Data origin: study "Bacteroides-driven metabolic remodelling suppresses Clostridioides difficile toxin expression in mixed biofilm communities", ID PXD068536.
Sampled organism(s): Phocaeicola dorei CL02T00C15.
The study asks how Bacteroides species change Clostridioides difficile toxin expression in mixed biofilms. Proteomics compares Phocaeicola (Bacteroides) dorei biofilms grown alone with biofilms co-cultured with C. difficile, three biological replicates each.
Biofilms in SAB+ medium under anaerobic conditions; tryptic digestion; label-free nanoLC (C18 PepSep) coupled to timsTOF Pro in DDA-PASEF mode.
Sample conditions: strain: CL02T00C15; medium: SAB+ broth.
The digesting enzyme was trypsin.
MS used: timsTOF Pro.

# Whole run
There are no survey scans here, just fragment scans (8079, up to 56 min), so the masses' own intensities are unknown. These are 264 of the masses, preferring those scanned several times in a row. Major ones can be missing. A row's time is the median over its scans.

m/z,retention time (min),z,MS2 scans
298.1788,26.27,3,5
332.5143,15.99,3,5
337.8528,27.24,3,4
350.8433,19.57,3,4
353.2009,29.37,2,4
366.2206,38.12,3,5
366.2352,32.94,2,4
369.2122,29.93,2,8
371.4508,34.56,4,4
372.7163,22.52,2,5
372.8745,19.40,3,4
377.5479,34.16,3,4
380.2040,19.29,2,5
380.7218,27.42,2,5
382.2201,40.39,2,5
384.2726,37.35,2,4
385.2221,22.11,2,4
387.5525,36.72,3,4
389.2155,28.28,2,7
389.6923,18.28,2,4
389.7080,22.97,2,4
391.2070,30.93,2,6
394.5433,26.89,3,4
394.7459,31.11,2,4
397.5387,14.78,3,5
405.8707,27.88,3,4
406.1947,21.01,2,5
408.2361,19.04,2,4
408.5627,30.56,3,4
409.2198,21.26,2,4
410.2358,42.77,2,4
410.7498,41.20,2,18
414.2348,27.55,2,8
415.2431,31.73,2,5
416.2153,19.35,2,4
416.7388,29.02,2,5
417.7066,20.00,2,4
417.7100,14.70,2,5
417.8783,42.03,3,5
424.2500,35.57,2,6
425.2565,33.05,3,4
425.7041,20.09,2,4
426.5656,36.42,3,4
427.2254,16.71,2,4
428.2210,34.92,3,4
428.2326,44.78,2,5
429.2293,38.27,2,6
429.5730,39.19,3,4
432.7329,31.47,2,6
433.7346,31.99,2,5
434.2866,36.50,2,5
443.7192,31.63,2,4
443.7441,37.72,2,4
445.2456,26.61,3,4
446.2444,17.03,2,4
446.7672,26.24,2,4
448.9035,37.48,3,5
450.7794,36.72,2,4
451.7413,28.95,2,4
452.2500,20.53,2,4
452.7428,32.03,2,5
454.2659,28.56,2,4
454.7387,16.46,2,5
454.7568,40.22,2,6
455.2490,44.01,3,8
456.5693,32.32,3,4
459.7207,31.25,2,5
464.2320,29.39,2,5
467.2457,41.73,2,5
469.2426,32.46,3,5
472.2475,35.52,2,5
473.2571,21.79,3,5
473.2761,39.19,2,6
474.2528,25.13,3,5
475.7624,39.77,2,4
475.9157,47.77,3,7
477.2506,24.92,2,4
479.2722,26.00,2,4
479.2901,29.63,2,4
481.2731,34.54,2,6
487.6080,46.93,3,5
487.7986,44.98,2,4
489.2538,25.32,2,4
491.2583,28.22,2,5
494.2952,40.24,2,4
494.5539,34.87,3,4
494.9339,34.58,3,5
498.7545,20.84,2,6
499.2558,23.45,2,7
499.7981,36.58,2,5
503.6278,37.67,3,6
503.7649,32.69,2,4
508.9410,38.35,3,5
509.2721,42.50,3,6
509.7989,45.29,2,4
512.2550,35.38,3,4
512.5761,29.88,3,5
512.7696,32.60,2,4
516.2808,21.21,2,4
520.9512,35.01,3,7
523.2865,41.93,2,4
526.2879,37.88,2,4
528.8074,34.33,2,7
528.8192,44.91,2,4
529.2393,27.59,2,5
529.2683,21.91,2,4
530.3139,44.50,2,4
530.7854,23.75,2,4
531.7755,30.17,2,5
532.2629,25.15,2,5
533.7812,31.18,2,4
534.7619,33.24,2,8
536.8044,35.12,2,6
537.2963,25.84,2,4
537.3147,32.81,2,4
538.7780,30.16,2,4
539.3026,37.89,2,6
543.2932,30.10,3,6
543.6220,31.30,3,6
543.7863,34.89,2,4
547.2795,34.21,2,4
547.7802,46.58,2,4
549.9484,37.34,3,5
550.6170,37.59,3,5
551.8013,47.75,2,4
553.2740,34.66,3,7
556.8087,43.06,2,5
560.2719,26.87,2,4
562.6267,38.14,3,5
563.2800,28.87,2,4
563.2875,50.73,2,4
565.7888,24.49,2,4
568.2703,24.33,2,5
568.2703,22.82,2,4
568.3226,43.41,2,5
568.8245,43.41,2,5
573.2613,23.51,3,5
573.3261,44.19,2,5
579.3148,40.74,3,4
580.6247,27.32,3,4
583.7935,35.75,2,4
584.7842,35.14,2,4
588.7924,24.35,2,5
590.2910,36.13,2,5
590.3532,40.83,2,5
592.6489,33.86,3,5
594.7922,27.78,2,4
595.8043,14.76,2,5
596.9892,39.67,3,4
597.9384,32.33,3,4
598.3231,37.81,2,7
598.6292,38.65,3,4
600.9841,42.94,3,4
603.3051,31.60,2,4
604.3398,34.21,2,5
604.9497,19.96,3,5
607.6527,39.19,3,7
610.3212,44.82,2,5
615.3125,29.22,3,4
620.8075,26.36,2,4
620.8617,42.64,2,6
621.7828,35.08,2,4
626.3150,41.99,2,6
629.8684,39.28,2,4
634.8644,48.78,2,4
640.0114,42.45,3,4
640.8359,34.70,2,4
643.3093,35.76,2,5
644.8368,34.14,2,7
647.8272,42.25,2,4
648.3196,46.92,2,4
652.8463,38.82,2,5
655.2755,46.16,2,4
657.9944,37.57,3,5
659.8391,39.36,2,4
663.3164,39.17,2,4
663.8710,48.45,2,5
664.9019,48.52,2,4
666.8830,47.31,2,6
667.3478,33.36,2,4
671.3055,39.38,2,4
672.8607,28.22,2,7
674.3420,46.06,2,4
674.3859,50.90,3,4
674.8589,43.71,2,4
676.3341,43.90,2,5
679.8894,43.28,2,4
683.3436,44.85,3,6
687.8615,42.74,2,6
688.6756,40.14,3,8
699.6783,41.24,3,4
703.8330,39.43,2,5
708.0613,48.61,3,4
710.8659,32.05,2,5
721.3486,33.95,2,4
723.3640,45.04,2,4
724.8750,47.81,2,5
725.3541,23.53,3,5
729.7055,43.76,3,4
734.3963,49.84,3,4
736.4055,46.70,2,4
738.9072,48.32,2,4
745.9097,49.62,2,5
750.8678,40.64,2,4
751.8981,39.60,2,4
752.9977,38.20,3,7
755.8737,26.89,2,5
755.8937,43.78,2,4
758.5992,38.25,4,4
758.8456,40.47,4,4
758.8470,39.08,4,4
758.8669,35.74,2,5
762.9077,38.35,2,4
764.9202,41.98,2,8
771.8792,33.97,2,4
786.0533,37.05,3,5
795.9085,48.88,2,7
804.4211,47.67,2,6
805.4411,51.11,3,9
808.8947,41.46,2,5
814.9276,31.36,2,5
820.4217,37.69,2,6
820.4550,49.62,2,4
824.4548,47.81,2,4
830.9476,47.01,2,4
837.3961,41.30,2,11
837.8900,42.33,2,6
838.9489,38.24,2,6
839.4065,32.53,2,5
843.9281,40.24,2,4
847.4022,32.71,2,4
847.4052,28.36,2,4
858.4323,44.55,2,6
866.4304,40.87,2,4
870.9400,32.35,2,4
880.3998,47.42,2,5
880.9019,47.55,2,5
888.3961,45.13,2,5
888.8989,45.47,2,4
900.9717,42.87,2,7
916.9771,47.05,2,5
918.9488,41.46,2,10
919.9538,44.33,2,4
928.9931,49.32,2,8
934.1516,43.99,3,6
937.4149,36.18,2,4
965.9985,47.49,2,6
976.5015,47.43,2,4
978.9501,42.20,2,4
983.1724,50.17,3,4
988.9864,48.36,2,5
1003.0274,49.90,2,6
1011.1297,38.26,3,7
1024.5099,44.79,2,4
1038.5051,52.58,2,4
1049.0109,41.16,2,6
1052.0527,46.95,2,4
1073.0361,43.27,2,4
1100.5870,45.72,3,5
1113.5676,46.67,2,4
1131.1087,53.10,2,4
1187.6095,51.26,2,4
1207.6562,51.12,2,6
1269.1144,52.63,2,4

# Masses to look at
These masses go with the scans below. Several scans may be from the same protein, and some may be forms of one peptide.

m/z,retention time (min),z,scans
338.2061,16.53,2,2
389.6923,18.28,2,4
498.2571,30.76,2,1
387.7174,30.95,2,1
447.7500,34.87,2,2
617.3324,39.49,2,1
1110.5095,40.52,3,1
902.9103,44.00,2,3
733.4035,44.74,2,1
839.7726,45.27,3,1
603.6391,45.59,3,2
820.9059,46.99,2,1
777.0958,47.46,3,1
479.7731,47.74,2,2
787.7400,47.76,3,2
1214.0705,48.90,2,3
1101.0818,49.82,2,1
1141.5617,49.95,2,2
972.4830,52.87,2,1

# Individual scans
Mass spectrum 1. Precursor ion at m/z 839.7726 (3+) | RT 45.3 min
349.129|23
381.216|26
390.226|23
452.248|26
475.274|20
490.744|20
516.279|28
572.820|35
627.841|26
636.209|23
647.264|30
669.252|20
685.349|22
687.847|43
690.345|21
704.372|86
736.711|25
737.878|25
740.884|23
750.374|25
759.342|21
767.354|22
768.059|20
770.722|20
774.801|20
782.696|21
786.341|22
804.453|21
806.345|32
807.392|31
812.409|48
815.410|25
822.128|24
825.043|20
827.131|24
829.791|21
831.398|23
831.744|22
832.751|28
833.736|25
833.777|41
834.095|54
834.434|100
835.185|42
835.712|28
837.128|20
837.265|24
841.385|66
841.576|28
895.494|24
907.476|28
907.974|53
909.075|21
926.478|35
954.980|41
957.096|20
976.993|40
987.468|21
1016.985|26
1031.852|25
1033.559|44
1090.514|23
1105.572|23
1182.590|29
Rank 1: RFAVTEPLESDQLHDITIAAYK
Probability: 90%
Protein: SusD/RagB family nutrient-binding outer membrane lipoprotein (CE91St7_06630, A0A0K2HFU7)
Annotated peaks:
y3 381.22
y4 452.25
y9^2+ 516.28
y10^2+ 572.82
y13^2+ 737.88
y16^2+ 907.48
b6 704.37
b14^2+ 812.41
b16^2+ 926.48
b17^2+ 976.99
y11-H2O^2+ 627.84
y12-H2O^2+ 685.35
precursor-H2O^3+ 833.78
precursor-NH3^3+ 834.10
precursor-NH3^3+ isotope 834.43
y16^2+ isotope 907.97

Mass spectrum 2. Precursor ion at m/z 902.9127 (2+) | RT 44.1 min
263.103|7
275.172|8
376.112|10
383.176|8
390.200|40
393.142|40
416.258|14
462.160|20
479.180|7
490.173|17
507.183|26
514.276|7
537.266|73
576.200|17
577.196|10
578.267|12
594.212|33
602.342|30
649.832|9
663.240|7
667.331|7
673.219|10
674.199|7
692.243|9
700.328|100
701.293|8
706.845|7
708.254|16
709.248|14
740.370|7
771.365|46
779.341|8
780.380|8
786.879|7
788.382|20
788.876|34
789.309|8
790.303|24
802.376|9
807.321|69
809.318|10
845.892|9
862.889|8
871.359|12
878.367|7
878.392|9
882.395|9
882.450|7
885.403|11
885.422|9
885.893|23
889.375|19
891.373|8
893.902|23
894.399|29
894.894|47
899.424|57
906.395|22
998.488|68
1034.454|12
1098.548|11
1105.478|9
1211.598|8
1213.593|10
Rank 1: NDYNSNVVQAYFDQK
Probability: 99%
Protein: SusD/RagB family nutrient-binding outer membrane lipoprotein (CE91St7_06630, A0A0K2HFU7)
Annotated peaks:
y2 275.17
y3 390.20
y4 537.27
y5 700.33
y6 771.37
y7 899.42
y8 998.49
y10 1211.60
y11^2+ 649.83
y12^2+ 706.85
y13^2+ 788.38
y14^2+ 845.89
b3 393.14
b4 507.18
b5 594.21
b6 708.25
b7 807.32
b8 906.40
b9 1034.45
b10 1105.48
y7-NH3 882.40
b3-NH3 376.11
b5-H2O 576.20
b5-NH3 577.20
b7-H2O 789.31
b7-NH3 790.30
b8-NH3 889.38
precursor-H2O^2+ 893.90
precursor-NH3^2+ 894.40
internal FD 263.10
precursor-NH3^2+ isotope 894.89

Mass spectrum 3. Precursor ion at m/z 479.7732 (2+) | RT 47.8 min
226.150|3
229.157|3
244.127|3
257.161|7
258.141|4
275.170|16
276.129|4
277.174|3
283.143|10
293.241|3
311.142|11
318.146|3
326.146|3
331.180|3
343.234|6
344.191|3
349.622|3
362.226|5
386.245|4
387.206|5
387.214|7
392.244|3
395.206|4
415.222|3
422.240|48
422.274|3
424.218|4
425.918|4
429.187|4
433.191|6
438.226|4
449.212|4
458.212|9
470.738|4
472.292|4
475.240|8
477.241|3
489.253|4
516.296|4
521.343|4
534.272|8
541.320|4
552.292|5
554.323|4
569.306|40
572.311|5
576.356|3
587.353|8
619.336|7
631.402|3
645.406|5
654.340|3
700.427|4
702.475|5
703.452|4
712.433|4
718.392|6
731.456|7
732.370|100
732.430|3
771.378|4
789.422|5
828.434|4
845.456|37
Rank 1: LLYFFQK
Probability: 99%
Protein: SusD/RagB family nutrient-binding outer membrane lipoprotein (CE91St7_06630, A0A0K2HFU7)
Annotated peaks:
y2 275.17
y3 422.24
y4 569.31
y5 732.37
y6 845.46
y2-H2O 257.16
y2-NH3 258.14
y6-NH3 828.43

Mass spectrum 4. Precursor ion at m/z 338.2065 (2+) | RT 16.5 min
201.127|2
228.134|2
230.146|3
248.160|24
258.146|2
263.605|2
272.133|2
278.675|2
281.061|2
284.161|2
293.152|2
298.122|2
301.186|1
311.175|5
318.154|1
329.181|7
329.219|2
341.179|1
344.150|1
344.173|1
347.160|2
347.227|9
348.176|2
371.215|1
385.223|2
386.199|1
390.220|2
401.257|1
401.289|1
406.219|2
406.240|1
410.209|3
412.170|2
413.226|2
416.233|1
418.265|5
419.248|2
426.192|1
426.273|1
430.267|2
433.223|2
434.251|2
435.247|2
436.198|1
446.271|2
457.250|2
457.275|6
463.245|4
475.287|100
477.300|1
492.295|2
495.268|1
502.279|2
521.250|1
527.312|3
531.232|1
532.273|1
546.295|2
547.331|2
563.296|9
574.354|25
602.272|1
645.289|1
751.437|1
Rank 1: TVGAVTK
Probability: 98%
Protein: Thioredoxin (trxA, A0A076IT73)
Annotated peaks:
y2 248.16
y3 347.23
y4 418.27
y5 475.29
y6 574.35
b3 258.15
b4 329.18
y3-H2O 329.22
y5-H2O 457.28
y6-H2O^2+ 278.68
a4 301.19
internal VGA 228.13

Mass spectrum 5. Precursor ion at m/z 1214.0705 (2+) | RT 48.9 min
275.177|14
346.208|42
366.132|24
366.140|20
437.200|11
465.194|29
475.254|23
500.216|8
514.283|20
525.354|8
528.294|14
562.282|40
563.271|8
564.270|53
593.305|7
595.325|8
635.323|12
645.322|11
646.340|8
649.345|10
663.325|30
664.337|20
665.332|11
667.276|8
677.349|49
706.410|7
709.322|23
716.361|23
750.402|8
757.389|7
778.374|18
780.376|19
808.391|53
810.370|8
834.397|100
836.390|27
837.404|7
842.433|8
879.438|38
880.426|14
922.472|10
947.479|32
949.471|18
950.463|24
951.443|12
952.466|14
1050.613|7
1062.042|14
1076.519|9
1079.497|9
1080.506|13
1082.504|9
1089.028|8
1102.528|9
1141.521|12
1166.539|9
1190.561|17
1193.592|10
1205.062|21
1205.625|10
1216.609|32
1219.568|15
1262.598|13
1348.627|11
Rank 1: YSDVVLMAAESANELGNTSEAQK
Probability: 99%
Protein: RagB/SusD family nutrient uptake outer membrane protein (E1I98_22265, A0A4R4GBG2)
Annotated peaks:
y2 275.18
y3 346.21
y4 475.25
y5 562.28
y6 663.33
y8 834.40
y9 947.48
y10 1076.52
y11 1190.56
y13 1348.63
y16^2+ 810.37
y21^2+ 1089.03
b3 366.13
b4 465.19
b5 564.27
b6 677.35
b7 808.39
b8 879.44
b9 950.46
b10 1079.50
b11 1166.54
y6-H2O 645.32
y21-NH3^2+ 1080.51
b12-H2O 1219.57
a4 437.20
a9 922.47
precursor-H2O^2+ 1205.06

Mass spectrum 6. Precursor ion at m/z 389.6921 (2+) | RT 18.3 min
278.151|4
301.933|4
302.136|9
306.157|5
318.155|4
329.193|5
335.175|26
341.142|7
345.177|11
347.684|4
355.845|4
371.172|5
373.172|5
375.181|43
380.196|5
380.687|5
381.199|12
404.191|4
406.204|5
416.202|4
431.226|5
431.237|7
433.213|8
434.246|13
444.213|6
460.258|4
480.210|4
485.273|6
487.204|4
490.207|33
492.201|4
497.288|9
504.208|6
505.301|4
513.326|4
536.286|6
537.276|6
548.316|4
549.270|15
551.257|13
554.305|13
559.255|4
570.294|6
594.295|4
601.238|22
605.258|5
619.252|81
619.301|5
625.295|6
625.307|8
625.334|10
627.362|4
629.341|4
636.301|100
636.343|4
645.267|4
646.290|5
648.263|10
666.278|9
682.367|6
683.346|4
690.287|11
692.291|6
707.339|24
Rank 1: AASDVMGK
Probability: 99%
Protein: RagB/SusD family nutrient uptake outer membrane protein (E1I98_22265, A0A4R4GBG2)
Annotated peaks:
y3 335.18
y4 434.25
y5 549.27
y6 636.30
y7 707.34
b5 444.21
precursor-H2O^2+ 380.69
internal SDV 302.14
internal ASDV 373.17

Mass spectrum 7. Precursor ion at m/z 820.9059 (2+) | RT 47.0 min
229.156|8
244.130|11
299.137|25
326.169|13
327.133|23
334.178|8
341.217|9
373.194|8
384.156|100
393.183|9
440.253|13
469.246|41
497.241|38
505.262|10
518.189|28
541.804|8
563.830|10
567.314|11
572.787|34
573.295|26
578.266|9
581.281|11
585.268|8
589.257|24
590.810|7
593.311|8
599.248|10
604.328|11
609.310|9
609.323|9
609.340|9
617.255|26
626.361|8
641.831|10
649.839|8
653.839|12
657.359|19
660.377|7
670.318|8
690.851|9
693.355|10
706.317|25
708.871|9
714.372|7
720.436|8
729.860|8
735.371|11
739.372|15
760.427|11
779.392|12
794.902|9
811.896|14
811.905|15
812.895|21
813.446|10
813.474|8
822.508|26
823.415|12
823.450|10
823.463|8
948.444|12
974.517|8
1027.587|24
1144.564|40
Rank 1: YYGLPVEIGAGQMDK
Probability: 99%
Protein: SusD/RagB family nutrient-binding outer membrane lipoprotein (CE91St7_06630, A0A0K2HFU7)
Annotated peaks:
y3 393.18
y5 578.27
y7 706.32
y9 948.44
y11 1144.56
y11^2+ 572.79
y14^2+ 739.37
b2 327.13
b3 384.16
b4 497.24
b6 693.36
y2-H2O 244.13
a2 299.14
a4 469.25
precursor-H2O^2+ 811.90
internal PVE 326.17
internal YGL 334.18
internal PVEIGA 567.31

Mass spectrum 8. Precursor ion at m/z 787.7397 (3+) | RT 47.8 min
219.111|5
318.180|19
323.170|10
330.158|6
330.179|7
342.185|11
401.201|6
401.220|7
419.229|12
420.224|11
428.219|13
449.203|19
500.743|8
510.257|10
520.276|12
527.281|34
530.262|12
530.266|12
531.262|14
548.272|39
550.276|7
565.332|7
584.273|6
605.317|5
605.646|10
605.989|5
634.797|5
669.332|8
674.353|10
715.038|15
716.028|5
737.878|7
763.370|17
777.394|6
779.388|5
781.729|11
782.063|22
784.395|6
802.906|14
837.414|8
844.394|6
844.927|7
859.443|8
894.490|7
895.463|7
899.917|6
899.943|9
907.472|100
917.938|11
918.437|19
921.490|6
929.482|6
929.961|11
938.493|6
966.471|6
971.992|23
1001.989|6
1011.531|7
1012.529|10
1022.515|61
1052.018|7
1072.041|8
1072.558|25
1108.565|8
Compared with scan 1, this peptide measures about 156.10 Da lighter. The peaks in common include that scan's y13^2+ and y16^2+. Shifted by that mass: that scan's b6 to 548.27 (b5 here).
Rank 1: FAVTEPLESDQLHDITIAAYK
Probability: 90%
Protein: SusD/RagB family nutrient-binding outer membrane lipoprotein (CE91St7_06630, A0A0K2HFU7)
Annotated peaks:
y5 565.33
y8 894.49
y13^2+ 737.88
y16^2+ 907.47
y17^2+ 971.99
y18^2+ 1022.52
y19^2+ 1072.04
y19^3+ 715.04
b2 219.11
b3 318.18
b4 419.23
b5 548.27
b4-H2O 401.22
b5-H2O 530.26
a5 520.28
precursor-H2O^3+ 781.73
precursor-NH3^3+ 782.06
internal AVTE 401.20

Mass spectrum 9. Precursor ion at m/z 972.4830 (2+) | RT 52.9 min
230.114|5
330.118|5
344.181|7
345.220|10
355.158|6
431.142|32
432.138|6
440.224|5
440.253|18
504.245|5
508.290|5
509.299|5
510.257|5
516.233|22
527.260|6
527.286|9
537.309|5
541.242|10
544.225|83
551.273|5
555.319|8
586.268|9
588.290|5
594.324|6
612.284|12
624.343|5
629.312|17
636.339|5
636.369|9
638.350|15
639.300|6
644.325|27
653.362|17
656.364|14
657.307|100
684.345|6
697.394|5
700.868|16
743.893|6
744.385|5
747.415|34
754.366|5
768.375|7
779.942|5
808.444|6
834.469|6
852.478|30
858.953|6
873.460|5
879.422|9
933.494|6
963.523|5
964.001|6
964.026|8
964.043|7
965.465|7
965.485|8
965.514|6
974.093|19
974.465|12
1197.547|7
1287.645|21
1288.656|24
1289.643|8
Rank 1: DAEDLLPEQWPAAYLGR
Probability: 99%
Protein: RagB/SusD family nutrient uptake outer membrane protein (E1I98_22265, A0A4R4GBG2)
Annotated peaks:
y3 345.22
y4 508.29
y7 747.42
y8 933.49
y11 1287.65
y11^2+ 644.33
y12^2+ 700.87
b4 431.14
b5 544.23
b6 657.31
b7 754.37
b10 1197.55
b6-H2O 639.30
a5 516.23
a6 629.31
internal PEQ 355.16
internal PEQW 541.24
y11 isotope 1288.66

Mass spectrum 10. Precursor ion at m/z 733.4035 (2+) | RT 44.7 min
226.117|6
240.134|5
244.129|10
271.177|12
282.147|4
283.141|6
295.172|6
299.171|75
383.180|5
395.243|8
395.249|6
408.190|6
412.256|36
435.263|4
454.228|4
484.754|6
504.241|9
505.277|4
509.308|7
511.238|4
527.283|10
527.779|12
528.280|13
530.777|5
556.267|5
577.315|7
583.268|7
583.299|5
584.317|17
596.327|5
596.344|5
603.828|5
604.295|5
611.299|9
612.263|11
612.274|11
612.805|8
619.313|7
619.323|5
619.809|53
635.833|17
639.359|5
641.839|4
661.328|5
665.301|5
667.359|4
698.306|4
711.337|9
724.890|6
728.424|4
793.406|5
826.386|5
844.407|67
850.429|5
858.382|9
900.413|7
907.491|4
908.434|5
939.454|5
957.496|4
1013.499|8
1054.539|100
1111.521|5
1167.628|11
Rank 1: NALLPIPQDEIDK
Probability: 90%
Protein: RagB/SusD family nutrient uptake outer membrane protein (E1I98_22265, A0A4R4GBG2)
Annotated peaks:
y7 844.41
y8 957.50
y9 1054.54
y9^2+ 527.78
y10 1167.63
y10^2+ 584.32
b3 299.17
b4 412.26
b5 509.31
y2-H2O 244.13
b3-NH3 282.15
a3 271.18
precursor-NH3^2+ 724.89
internal PQ 226.12
internal IPQD 454.23
y9^2+ isotope 528.28

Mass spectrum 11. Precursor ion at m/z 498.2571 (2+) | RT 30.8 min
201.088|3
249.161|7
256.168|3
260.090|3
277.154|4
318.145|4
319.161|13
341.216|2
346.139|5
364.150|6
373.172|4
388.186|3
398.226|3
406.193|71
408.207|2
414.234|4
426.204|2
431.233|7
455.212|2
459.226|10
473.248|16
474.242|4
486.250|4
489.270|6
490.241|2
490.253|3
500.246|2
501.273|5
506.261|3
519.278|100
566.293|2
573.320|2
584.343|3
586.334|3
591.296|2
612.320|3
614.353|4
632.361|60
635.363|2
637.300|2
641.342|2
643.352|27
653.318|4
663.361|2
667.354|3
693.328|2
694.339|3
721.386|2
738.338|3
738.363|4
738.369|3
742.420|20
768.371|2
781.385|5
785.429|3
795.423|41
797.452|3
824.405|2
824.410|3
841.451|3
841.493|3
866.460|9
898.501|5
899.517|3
Rank 1: EAYILSGDK
Probability: 99%
Protein: SusD/RagB family nutrient-binding outer membrane lipoprotein (CE91St7_06630, A0A0K2HFU7)
Annotated peaks:
y3 319.16
y4 406.19
y5 519.28
y6 632.36
y7 795.42
y8 866.46
b2 201.09
b3 364.15
y4-H2O 388.19
y6-H2O 614.35
b3-H2O 346.14
b4-H2O 459.23
internal YI-CO 249.16
internal SGD 260.09
internal YI 277.15
internal LSGD 373.17

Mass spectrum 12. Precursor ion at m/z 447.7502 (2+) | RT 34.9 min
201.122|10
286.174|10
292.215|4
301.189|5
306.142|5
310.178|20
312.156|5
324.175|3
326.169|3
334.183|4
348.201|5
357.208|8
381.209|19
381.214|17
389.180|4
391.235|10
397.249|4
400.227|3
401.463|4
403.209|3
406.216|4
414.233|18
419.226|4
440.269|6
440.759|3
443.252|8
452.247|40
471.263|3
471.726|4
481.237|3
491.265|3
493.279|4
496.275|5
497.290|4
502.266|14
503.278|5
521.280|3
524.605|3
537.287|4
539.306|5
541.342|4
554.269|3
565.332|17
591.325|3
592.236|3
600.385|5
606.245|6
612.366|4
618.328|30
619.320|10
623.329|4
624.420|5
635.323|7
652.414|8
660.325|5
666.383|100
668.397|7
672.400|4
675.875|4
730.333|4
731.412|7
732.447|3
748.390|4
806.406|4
Rank 1: DITIAAYK
Probability: 99%
Protein: SusD/RagB family nutrient-binding outer membrane lipoprotein (CE91St7_06630, A0A0K2HFU7)
Annotated peaks:
y2 310.18
y3 381.21
y4 452.25
y5 565.33
y6 666.38
b4 443.25
b7 748.39
b3-H2O 312.16
b5-H2O 496.28
a2 201.12
internal IAAY 419.23

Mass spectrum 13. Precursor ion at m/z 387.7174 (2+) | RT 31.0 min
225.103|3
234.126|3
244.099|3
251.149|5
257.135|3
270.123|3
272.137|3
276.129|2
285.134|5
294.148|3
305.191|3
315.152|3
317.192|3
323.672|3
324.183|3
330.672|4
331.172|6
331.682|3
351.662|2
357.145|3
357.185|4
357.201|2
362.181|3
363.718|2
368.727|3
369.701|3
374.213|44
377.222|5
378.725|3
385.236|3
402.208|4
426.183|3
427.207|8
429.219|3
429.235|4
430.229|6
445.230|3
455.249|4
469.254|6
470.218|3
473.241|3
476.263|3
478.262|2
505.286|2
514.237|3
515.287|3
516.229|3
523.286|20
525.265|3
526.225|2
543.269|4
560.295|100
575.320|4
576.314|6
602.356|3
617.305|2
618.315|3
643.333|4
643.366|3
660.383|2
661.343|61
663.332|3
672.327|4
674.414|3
Rank 1: LTWGAAR
Probability: 90%
Protein: RagB/SusD family nutrient uptake outer membrane protein (E1I98_22265, A0A4R4GBG2)
Annotated peaks:
y3 317.19
y4 374.21
y5 560.30
y6 661.34
y6^2+ 331.17
y4-NH3 357.19
y5-NH3 543.27
y5-NH3^2+ 272.14
y6-H2O 643.33

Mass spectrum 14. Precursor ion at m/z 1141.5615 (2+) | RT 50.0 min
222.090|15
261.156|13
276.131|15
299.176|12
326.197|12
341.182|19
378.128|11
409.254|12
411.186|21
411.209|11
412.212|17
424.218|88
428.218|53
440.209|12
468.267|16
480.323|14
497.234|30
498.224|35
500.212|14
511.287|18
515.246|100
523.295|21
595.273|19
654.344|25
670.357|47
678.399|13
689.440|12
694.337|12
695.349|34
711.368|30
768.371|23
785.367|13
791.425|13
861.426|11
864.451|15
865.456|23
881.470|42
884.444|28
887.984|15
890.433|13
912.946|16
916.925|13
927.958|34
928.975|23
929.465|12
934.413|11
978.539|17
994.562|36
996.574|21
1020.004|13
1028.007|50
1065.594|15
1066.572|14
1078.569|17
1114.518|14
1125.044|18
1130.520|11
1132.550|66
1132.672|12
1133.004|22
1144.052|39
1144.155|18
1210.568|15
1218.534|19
Rank 1: QVAESPVGLIATTDDDFVYNK
Probability: 99%
Protein: SusD/RagB family nutrient-binding outer membrane lipoprotein (CE91St7_06630, A0A0K2HFU7)
Annotated peaks:
y2 261.16
y3 424.22
y4 523.30
y5 670.36
y16^2+ 884.44
y17^2+ 927.96
y19^2+ 1028.01
b3 299.18
b4 428.22
b5 515.25
b7 711.37
b9 881.47
b10 994.56
b11 1065.59
y6-NH3 768.37
b4-NH3 411.19
b5-H2O 497.23
b5-NH3 498.22
b6-NH3 595.27
b7-NH3 694.34
b9-NH3 864.45
precursor-H2O^2+ 1132.55
internal SPVG 341.18
internal DDF 378.13

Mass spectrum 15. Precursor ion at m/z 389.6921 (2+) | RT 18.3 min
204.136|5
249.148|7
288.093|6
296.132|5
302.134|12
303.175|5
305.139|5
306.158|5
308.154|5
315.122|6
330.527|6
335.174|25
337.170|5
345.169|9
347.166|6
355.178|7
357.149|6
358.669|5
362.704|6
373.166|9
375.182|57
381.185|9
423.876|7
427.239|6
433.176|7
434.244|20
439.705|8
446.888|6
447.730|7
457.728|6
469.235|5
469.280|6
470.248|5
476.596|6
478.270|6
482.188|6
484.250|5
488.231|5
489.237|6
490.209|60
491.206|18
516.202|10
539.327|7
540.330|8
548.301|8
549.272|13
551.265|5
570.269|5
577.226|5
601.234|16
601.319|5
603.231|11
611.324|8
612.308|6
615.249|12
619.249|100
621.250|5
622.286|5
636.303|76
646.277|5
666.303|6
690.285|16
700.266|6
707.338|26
The same precursor as scan 6 and at about the same time. The peaks in common include that scan's y3, y4, y5, y6 and y7.
Rank 1: AASDVMGK
Probability: 99%
Protein: RagB/SusD family nutrient uptake outer membrane protein (E1I98_22265, A0A4R4GBG2)
Annotated peaks:
y2 204.14
y3 335.17
y4 434.24
y5 549.27
y6 636.30
y7 707.34
y7-H2O^2+ 345.17
precursor-NH3^2+ 381.19
internal SDV 302.13
internal SDVM 433.18

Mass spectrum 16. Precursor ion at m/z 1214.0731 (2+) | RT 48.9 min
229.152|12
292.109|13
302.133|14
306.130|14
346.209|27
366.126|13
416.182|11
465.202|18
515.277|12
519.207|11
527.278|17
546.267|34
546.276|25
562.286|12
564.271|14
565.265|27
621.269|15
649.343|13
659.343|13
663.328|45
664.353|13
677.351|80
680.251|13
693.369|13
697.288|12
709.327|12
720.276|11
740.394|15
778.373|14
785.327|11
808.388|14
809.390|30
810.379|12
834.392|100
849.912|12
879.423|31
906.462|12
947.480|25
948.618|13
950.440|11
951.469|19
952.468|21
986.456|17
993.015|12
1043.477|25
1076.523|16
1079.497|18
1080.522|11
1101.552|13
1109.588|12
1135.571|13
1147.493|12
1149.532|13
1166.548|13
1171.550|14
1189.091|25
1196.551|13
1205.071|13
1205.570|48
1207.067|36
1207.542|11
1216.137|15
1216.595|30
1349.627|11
Same precursor as scan 5 and at about the same time. The peaks in common include that scan's b11, y3, y5, y6, y8, y9, y10 and y16^2+.
Rank 1: YSDVVLMAAESANELGNTSEAQK
Probability: 99%
Protein: RagB/SusD family nutrient uptake outer membrane protein (E1I98_22265, A0A4R4GBG2)
Annotated peaks:
y3 346.21
y5 562.29
y6 663.33
y8 834.39
y9 947.48
y10 1076.52
y16^2+ 810.38
b3 366.13
b4 465.20
b5 564.27
b6 677.35
b7 808.39
b8 879.42
b10 1079.50
b11 1166.55
y21-NH3^2+ 1080.52
b6-H2O 659.34
precursor-H2O^2+ 1205.07
precursor-NH3^2+ 1205.57
internal SDV 302.13

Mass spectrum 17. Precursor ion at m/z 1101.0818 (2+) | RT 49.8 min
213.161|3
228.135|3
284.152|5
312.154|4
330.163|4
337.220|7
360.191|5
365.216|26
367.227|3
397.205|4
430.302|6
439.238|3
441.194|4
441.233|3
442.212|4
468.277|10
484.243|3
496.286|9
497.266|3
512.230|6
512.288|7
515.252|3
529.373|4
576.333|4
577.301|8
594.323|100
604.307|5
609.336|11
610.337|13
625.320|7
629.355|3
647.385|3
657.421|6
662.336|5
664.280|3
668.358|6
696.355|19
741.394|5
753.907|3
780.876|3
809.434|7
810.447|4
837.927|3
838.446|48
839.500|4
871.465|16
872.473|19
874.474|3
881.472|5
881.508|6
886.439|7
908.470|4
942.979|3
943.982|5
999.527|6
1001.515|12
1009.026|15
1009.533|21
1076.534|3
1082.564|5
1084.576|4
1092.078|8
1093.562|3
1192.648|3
Rank 1: IAPDVEALAEEYKDQVIIGK
Probability: 99%
Protein: Thioredoxin (trxA, A0A076IT73)
Annotated peaks:
y4 430.30
y5 529.37
y6 657.42
y10 1192.65
y18^2+ 1009.03
b4 397.21
b5 496.29
b6 625.32
b7 696.36
b8 809.43
b10 1009.53
b16^2+ 886.44
b17^2+ 942.98
b18^2+ 999.53
a7 668.36
precursor-H2O^2+ 1092.08
internal PDV 312.15
internal PDVE 441.19
internal PDVEA 512.23

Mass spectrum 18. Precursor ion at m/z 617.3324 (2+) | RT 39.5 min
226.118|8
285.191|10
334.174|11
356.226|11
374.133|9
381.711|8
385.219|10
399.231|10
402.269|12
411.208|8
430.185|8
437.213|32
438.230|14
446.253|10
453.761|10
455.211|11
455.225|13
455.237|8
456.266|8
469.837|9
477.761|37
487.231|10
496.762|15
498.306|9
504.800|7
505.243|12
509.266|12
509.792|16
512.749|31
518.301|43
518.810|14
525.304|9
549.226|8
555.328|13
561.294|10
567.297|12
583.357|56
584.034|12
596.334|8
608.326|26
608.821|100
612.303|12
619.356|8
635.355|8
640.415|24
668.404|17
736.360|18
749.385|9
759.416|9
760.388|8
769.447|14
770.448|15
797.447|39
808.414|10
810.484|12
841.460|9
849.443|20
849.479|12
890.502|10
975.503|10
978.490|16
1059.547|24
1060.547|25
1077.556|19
Rank 1: RVELGLEFDR
Probability: 99%
Protein: RagB/SusD family nutrient uptake outer membrane protein (E1I98_22265, A0A4R4GBG2)
Annotated peaks:
y3 437.21
y6 736.36
y7 849.44
y8 978.49
y9 1077.56
b3 385.22
b4 498.31
b5 555.33
b6 668.40
b7 797.45
b7^2+ 399.23
b9 1059.55
y4-NH3 549.23
a6 640.42
precursor-H2O^2+ 608.33
precursor-NH3^2+ 608.82
b9 isotope 1060.55

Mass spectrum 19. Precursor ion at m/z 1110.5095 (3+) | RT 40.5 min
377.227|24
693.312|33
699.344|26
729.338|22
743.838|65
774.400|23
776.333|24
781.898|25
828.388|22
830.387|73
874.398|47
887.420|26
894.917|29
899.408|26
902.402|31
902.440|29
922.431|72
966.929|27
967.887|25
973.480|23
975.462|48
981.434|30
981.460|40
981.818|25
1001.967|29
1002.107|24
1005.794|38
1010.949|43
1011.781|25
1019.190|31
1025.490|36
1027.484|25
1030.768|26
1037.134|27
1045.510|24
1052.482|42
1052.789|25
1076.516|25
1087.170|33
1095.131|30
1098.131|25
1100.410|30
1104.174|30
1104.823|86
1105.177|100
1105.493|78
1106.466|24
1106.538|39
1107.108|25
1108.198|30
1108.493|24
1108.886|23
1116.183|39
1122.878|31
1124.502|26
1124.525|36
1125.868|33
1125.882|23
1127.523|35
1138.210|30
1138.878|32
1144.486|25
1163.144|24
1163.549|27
Rank 1: KSDSDPVTPENTNTPYGESPVSQAEGAYFNK
Probability: 90%
Protein: RagB/SusD family nutrient uptake outer membrane protein (E1I98_22265, A0A4R4GBG2)
Annotated peaks:
y6 699.34
y7 828.39
y9 1027.48
y17^2+ 922.43
b7 729.34
b8 830.39
b13^2+ 693.31
b14^2+ 743.84
b17^2+ 902.40
b18^2+ 966.93
b21^2+ 1108.49
precursor-NH3^3+ 1104.82

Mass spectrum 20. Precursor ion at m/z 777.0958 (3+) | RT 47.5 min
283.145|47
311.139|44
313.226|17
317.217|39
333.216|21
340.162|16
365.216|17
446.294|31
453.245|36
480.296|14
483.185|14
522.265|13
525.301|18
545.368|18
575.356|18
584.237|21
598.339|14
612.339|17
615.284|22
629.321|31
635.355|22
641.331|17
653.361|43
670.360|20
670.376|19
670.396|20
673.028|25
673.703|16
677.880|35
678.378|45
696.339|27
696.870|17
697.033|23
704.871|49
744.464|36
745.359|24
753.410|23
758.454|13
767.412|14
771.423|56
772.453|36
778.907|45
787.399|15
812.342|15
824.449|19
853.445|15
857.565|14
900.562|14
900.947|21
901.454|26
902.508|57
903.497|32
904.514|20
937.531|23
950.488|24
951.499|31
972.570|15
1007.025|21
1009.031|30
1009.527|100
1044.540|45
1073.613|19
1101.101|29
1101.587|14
Against scan 17, the neutral mass is about 128.12 Da heavier. The peaks in common include scan 17's y18^2+. Shifted by that mass, divided by the ion's charge: scan 17's b8 to 937.53 (b9 here), b16^2+ to 950.49 (b17^2+ here), b17^2+ to 1007.03 (b18^2+ here).
Rank 1: KIAPDVEALAEEYKDQVIIGK
Probability: 99%
Protein: Thioredoxin (trxA, A0A076IT73)
Annotated peaks:
y3 317.22
y7 772.45
y12^2+ 696.87
y15^2+ 853.45
y18^2+ 1009.03
y19^2+ 1044.54
b3 313.23
b5 525.30
b7 753.41
b8 824.45
b9 937.53
b16^2+ 900.95
b17^2+ 950.49
b18^2+ 1007.03
y17-H2O^2+ 951.50
precursor-NH3^3+ 771.42
b16^2+ isotope 901.45

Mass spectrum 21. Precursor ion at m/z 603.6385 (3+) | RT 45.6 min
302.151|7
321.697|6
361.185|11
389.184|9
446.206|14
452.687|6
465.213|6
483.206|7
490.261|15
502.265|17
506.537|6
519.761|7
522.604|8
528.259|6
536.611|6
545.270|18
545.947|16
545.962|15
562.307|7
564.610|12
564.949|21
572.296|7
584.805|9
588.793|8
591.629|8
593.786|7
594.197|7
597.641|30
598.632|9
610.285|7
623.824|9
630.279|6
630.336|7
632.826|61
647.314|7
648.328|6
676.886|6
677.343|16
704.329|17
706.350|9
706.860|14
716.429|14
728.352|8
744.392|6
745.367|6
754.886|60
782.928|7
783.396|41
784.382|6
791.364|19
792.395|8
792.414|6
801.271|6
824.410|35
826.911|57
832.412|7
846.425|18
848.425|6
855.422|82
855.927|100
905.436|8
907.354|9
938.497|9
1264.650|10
Rank 1: VGSGPFPTELFDETGKK
Probability: 99%
Protein: Adenylosuccinate synthetase (purA, A0A076J5F3)
Annotated peaks:
y6 677.34
y7 824.41
y11 1264.65
y11^2+ 632.83
y12^2+ 706.35
y13^2+ 754.89
y14^2+ 783.40
y15^2+ 826.91
y16^2+ 855.42
b6 545.27
y11-H2O^2+ 623.82
y16-H2O^2+ 846.43
precursor-H2O^3+ 597.64
internal GPF 302.15
internal SGPF 389.18
y16^2+ isotope 855.93

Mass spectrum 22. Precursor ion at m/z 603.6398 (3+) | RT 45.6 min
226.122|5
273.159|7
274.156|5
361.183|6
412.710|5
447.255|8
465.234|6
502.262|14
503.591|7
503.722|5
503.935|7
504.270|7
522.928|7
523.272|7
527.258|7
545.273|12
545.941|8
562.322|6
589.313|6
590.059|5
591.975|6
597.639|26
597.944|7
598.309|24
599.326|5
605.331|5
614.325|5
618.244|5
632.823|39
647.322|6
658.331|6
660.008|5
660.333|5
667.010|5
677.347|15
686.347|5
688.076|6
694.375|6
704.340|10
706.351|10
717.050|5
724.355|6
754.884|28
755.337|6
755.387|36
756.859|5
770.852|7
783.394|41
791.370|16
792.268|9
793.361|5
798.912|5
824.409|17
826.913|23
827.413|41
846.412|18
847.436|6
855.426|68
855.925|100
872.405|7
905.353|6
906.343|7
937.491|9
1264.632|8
The same precursor as scan 21 and at about the same time. The peaks in common include scan 21's y7, y11, y11^2+, y12^2+, y13^2+, y14^2+, y15^2+ and y16^2+.
Rank 1: VGSGPFPTELFDETGKK
Probability: 99%
Protein: Adenylosuccinate synthetase (purA, A0A076J5F3)
Annotated peaks:
y5 562.32
y6 677.35
y7 824.41
y7^2+ 412.71
y8 937.49
y11 1264.63
y11^2+ 632.82
y12^2+ 706.35
y13^2+ 754.88
y14^2+ 783.39
y15^2+ 826.91
y16^2+ 855.43
b6 545.27
b9 872.41
y6-NH3 660.33
y16-H2O^2+ 846.41
b3-H2O 226.12
b6-H2O 527.26
precursor-H2O^3+ 597.64
y13^2+ isotope 755.39
y15^2+ isotope 827.41
y16^2+ isotope 855.93

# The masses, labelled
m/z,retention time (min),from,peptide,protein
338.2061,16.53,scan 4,TVGAVTK,trxA
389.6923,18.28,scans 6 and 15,AASDVMGK,RagB/SusD family nutrient uptake outer membrane protein (A0A4R4GBG2)
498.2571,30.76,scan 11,EAYILSGDK,SusD/RagB family nutrient-binding outer membrane lipoprotein (A0A0K2HFU7)
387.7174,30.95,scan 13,LTWGAAR,RagB/SusD family nutrient uptake outer membrane protein (A0A4R4GBG2)
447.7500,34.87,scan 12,DITIAAYK,SusD/RagB family nutrient-binding outer membrane lipoprotein (A0A0K2HFU7)
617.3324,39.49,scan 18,RVELGLEFDR,RagB/SusD family nutrient uptake outer membrane protein (A0A4R4GBG2)
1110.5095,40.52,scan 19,KSDSDPVTPENTNTPYGESPVSQAEGAYFNK,RagB/SusD family nutrient uptake outer membrane protein (A0A4R4GBG2)
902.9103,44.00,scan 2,NDYNSNVVQAYFDQK,SusD/RagB family nutrient-binding outer membrane lipoprotein (A0A0K2HFU7)
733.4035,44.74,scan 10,NALLPIPQDEIDK,RagB/SusD family nutrient uptake outer membrane protein (A0A4R4GBG2)
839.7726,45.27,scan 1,RFAVTEPLESDQLHDITIAAYK,SusD/RagB family nutrient-binding outer membrane lipoprotein (A0A0K2HFU7)
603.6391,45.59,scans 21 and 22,VGSGPFPTELFDETGKK,purA
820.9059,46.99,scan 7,YYGLPVEIGAGQMDK,SusD/RagB family nutrient-binding outer membrane lipoprotein (A0A0K2HFU7)
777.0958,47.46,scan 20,KIAPDVEALAEEYKDQVIIGK,trxA
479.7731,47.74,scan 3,LLYFFQK,SusD/RagB family nutrient-binding outer membrane lipoprotein (A0A0K2HFU7)
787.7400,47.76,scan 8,FAVTEPLESDQLHDITIAAYK,SusD/RagB family nutrient-binding outer membrane lipoprotein (A0A0K2HFU7)
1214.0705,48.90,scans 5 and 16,YSDVVLMAAESANELGNTSEAQK,RagB/SusD family nutrient uptake outer membrane protein (A0A4R4GBG2)
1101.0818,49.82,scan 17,IAPDVEALAEEYKDQVIIGK,trxA
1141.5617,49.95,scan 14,QVAESPVGLIATTDDDFVYNK,SusD/RagB family nutrient-binding outer membrane lipoprotein (A0A0K2HFU7)
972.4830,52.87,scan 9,DAEDLLPEQWPAAYLGR,RagB/SusD family nutrient uptake outer membrane protein (A0A4R4GBG2)

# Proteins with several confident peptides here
- Scans 1, 2, 3, 7, 8, 11, 12 and 14: 8 peptides of SusD/RagB family nutrient-binding outer membrane lipoprotein (CE91St7_06630, A0A0K2HFU7). These scans cover residues 239-259, 291-312, 347-361, 505-513 and 570-591 of its 628 residues.
- Scans 4, 17 and 20: 3 peptides of Thioredoxin (trxA, A0A076IT73). These scans cover residues 34-54 and 87-93 of its 104 residues.
- Scans 5, 6, 9, 10, 13, 15, 16, 18 and 19: 7 peptides of RagB/SusD family nutrient uptake outer membrane protein (E1I98_22265, A0A4R4GBG2). These scans cover residues 194-217, 236-243, 333-363, 389-411, 448-457 and 483-495 of its 507 residues.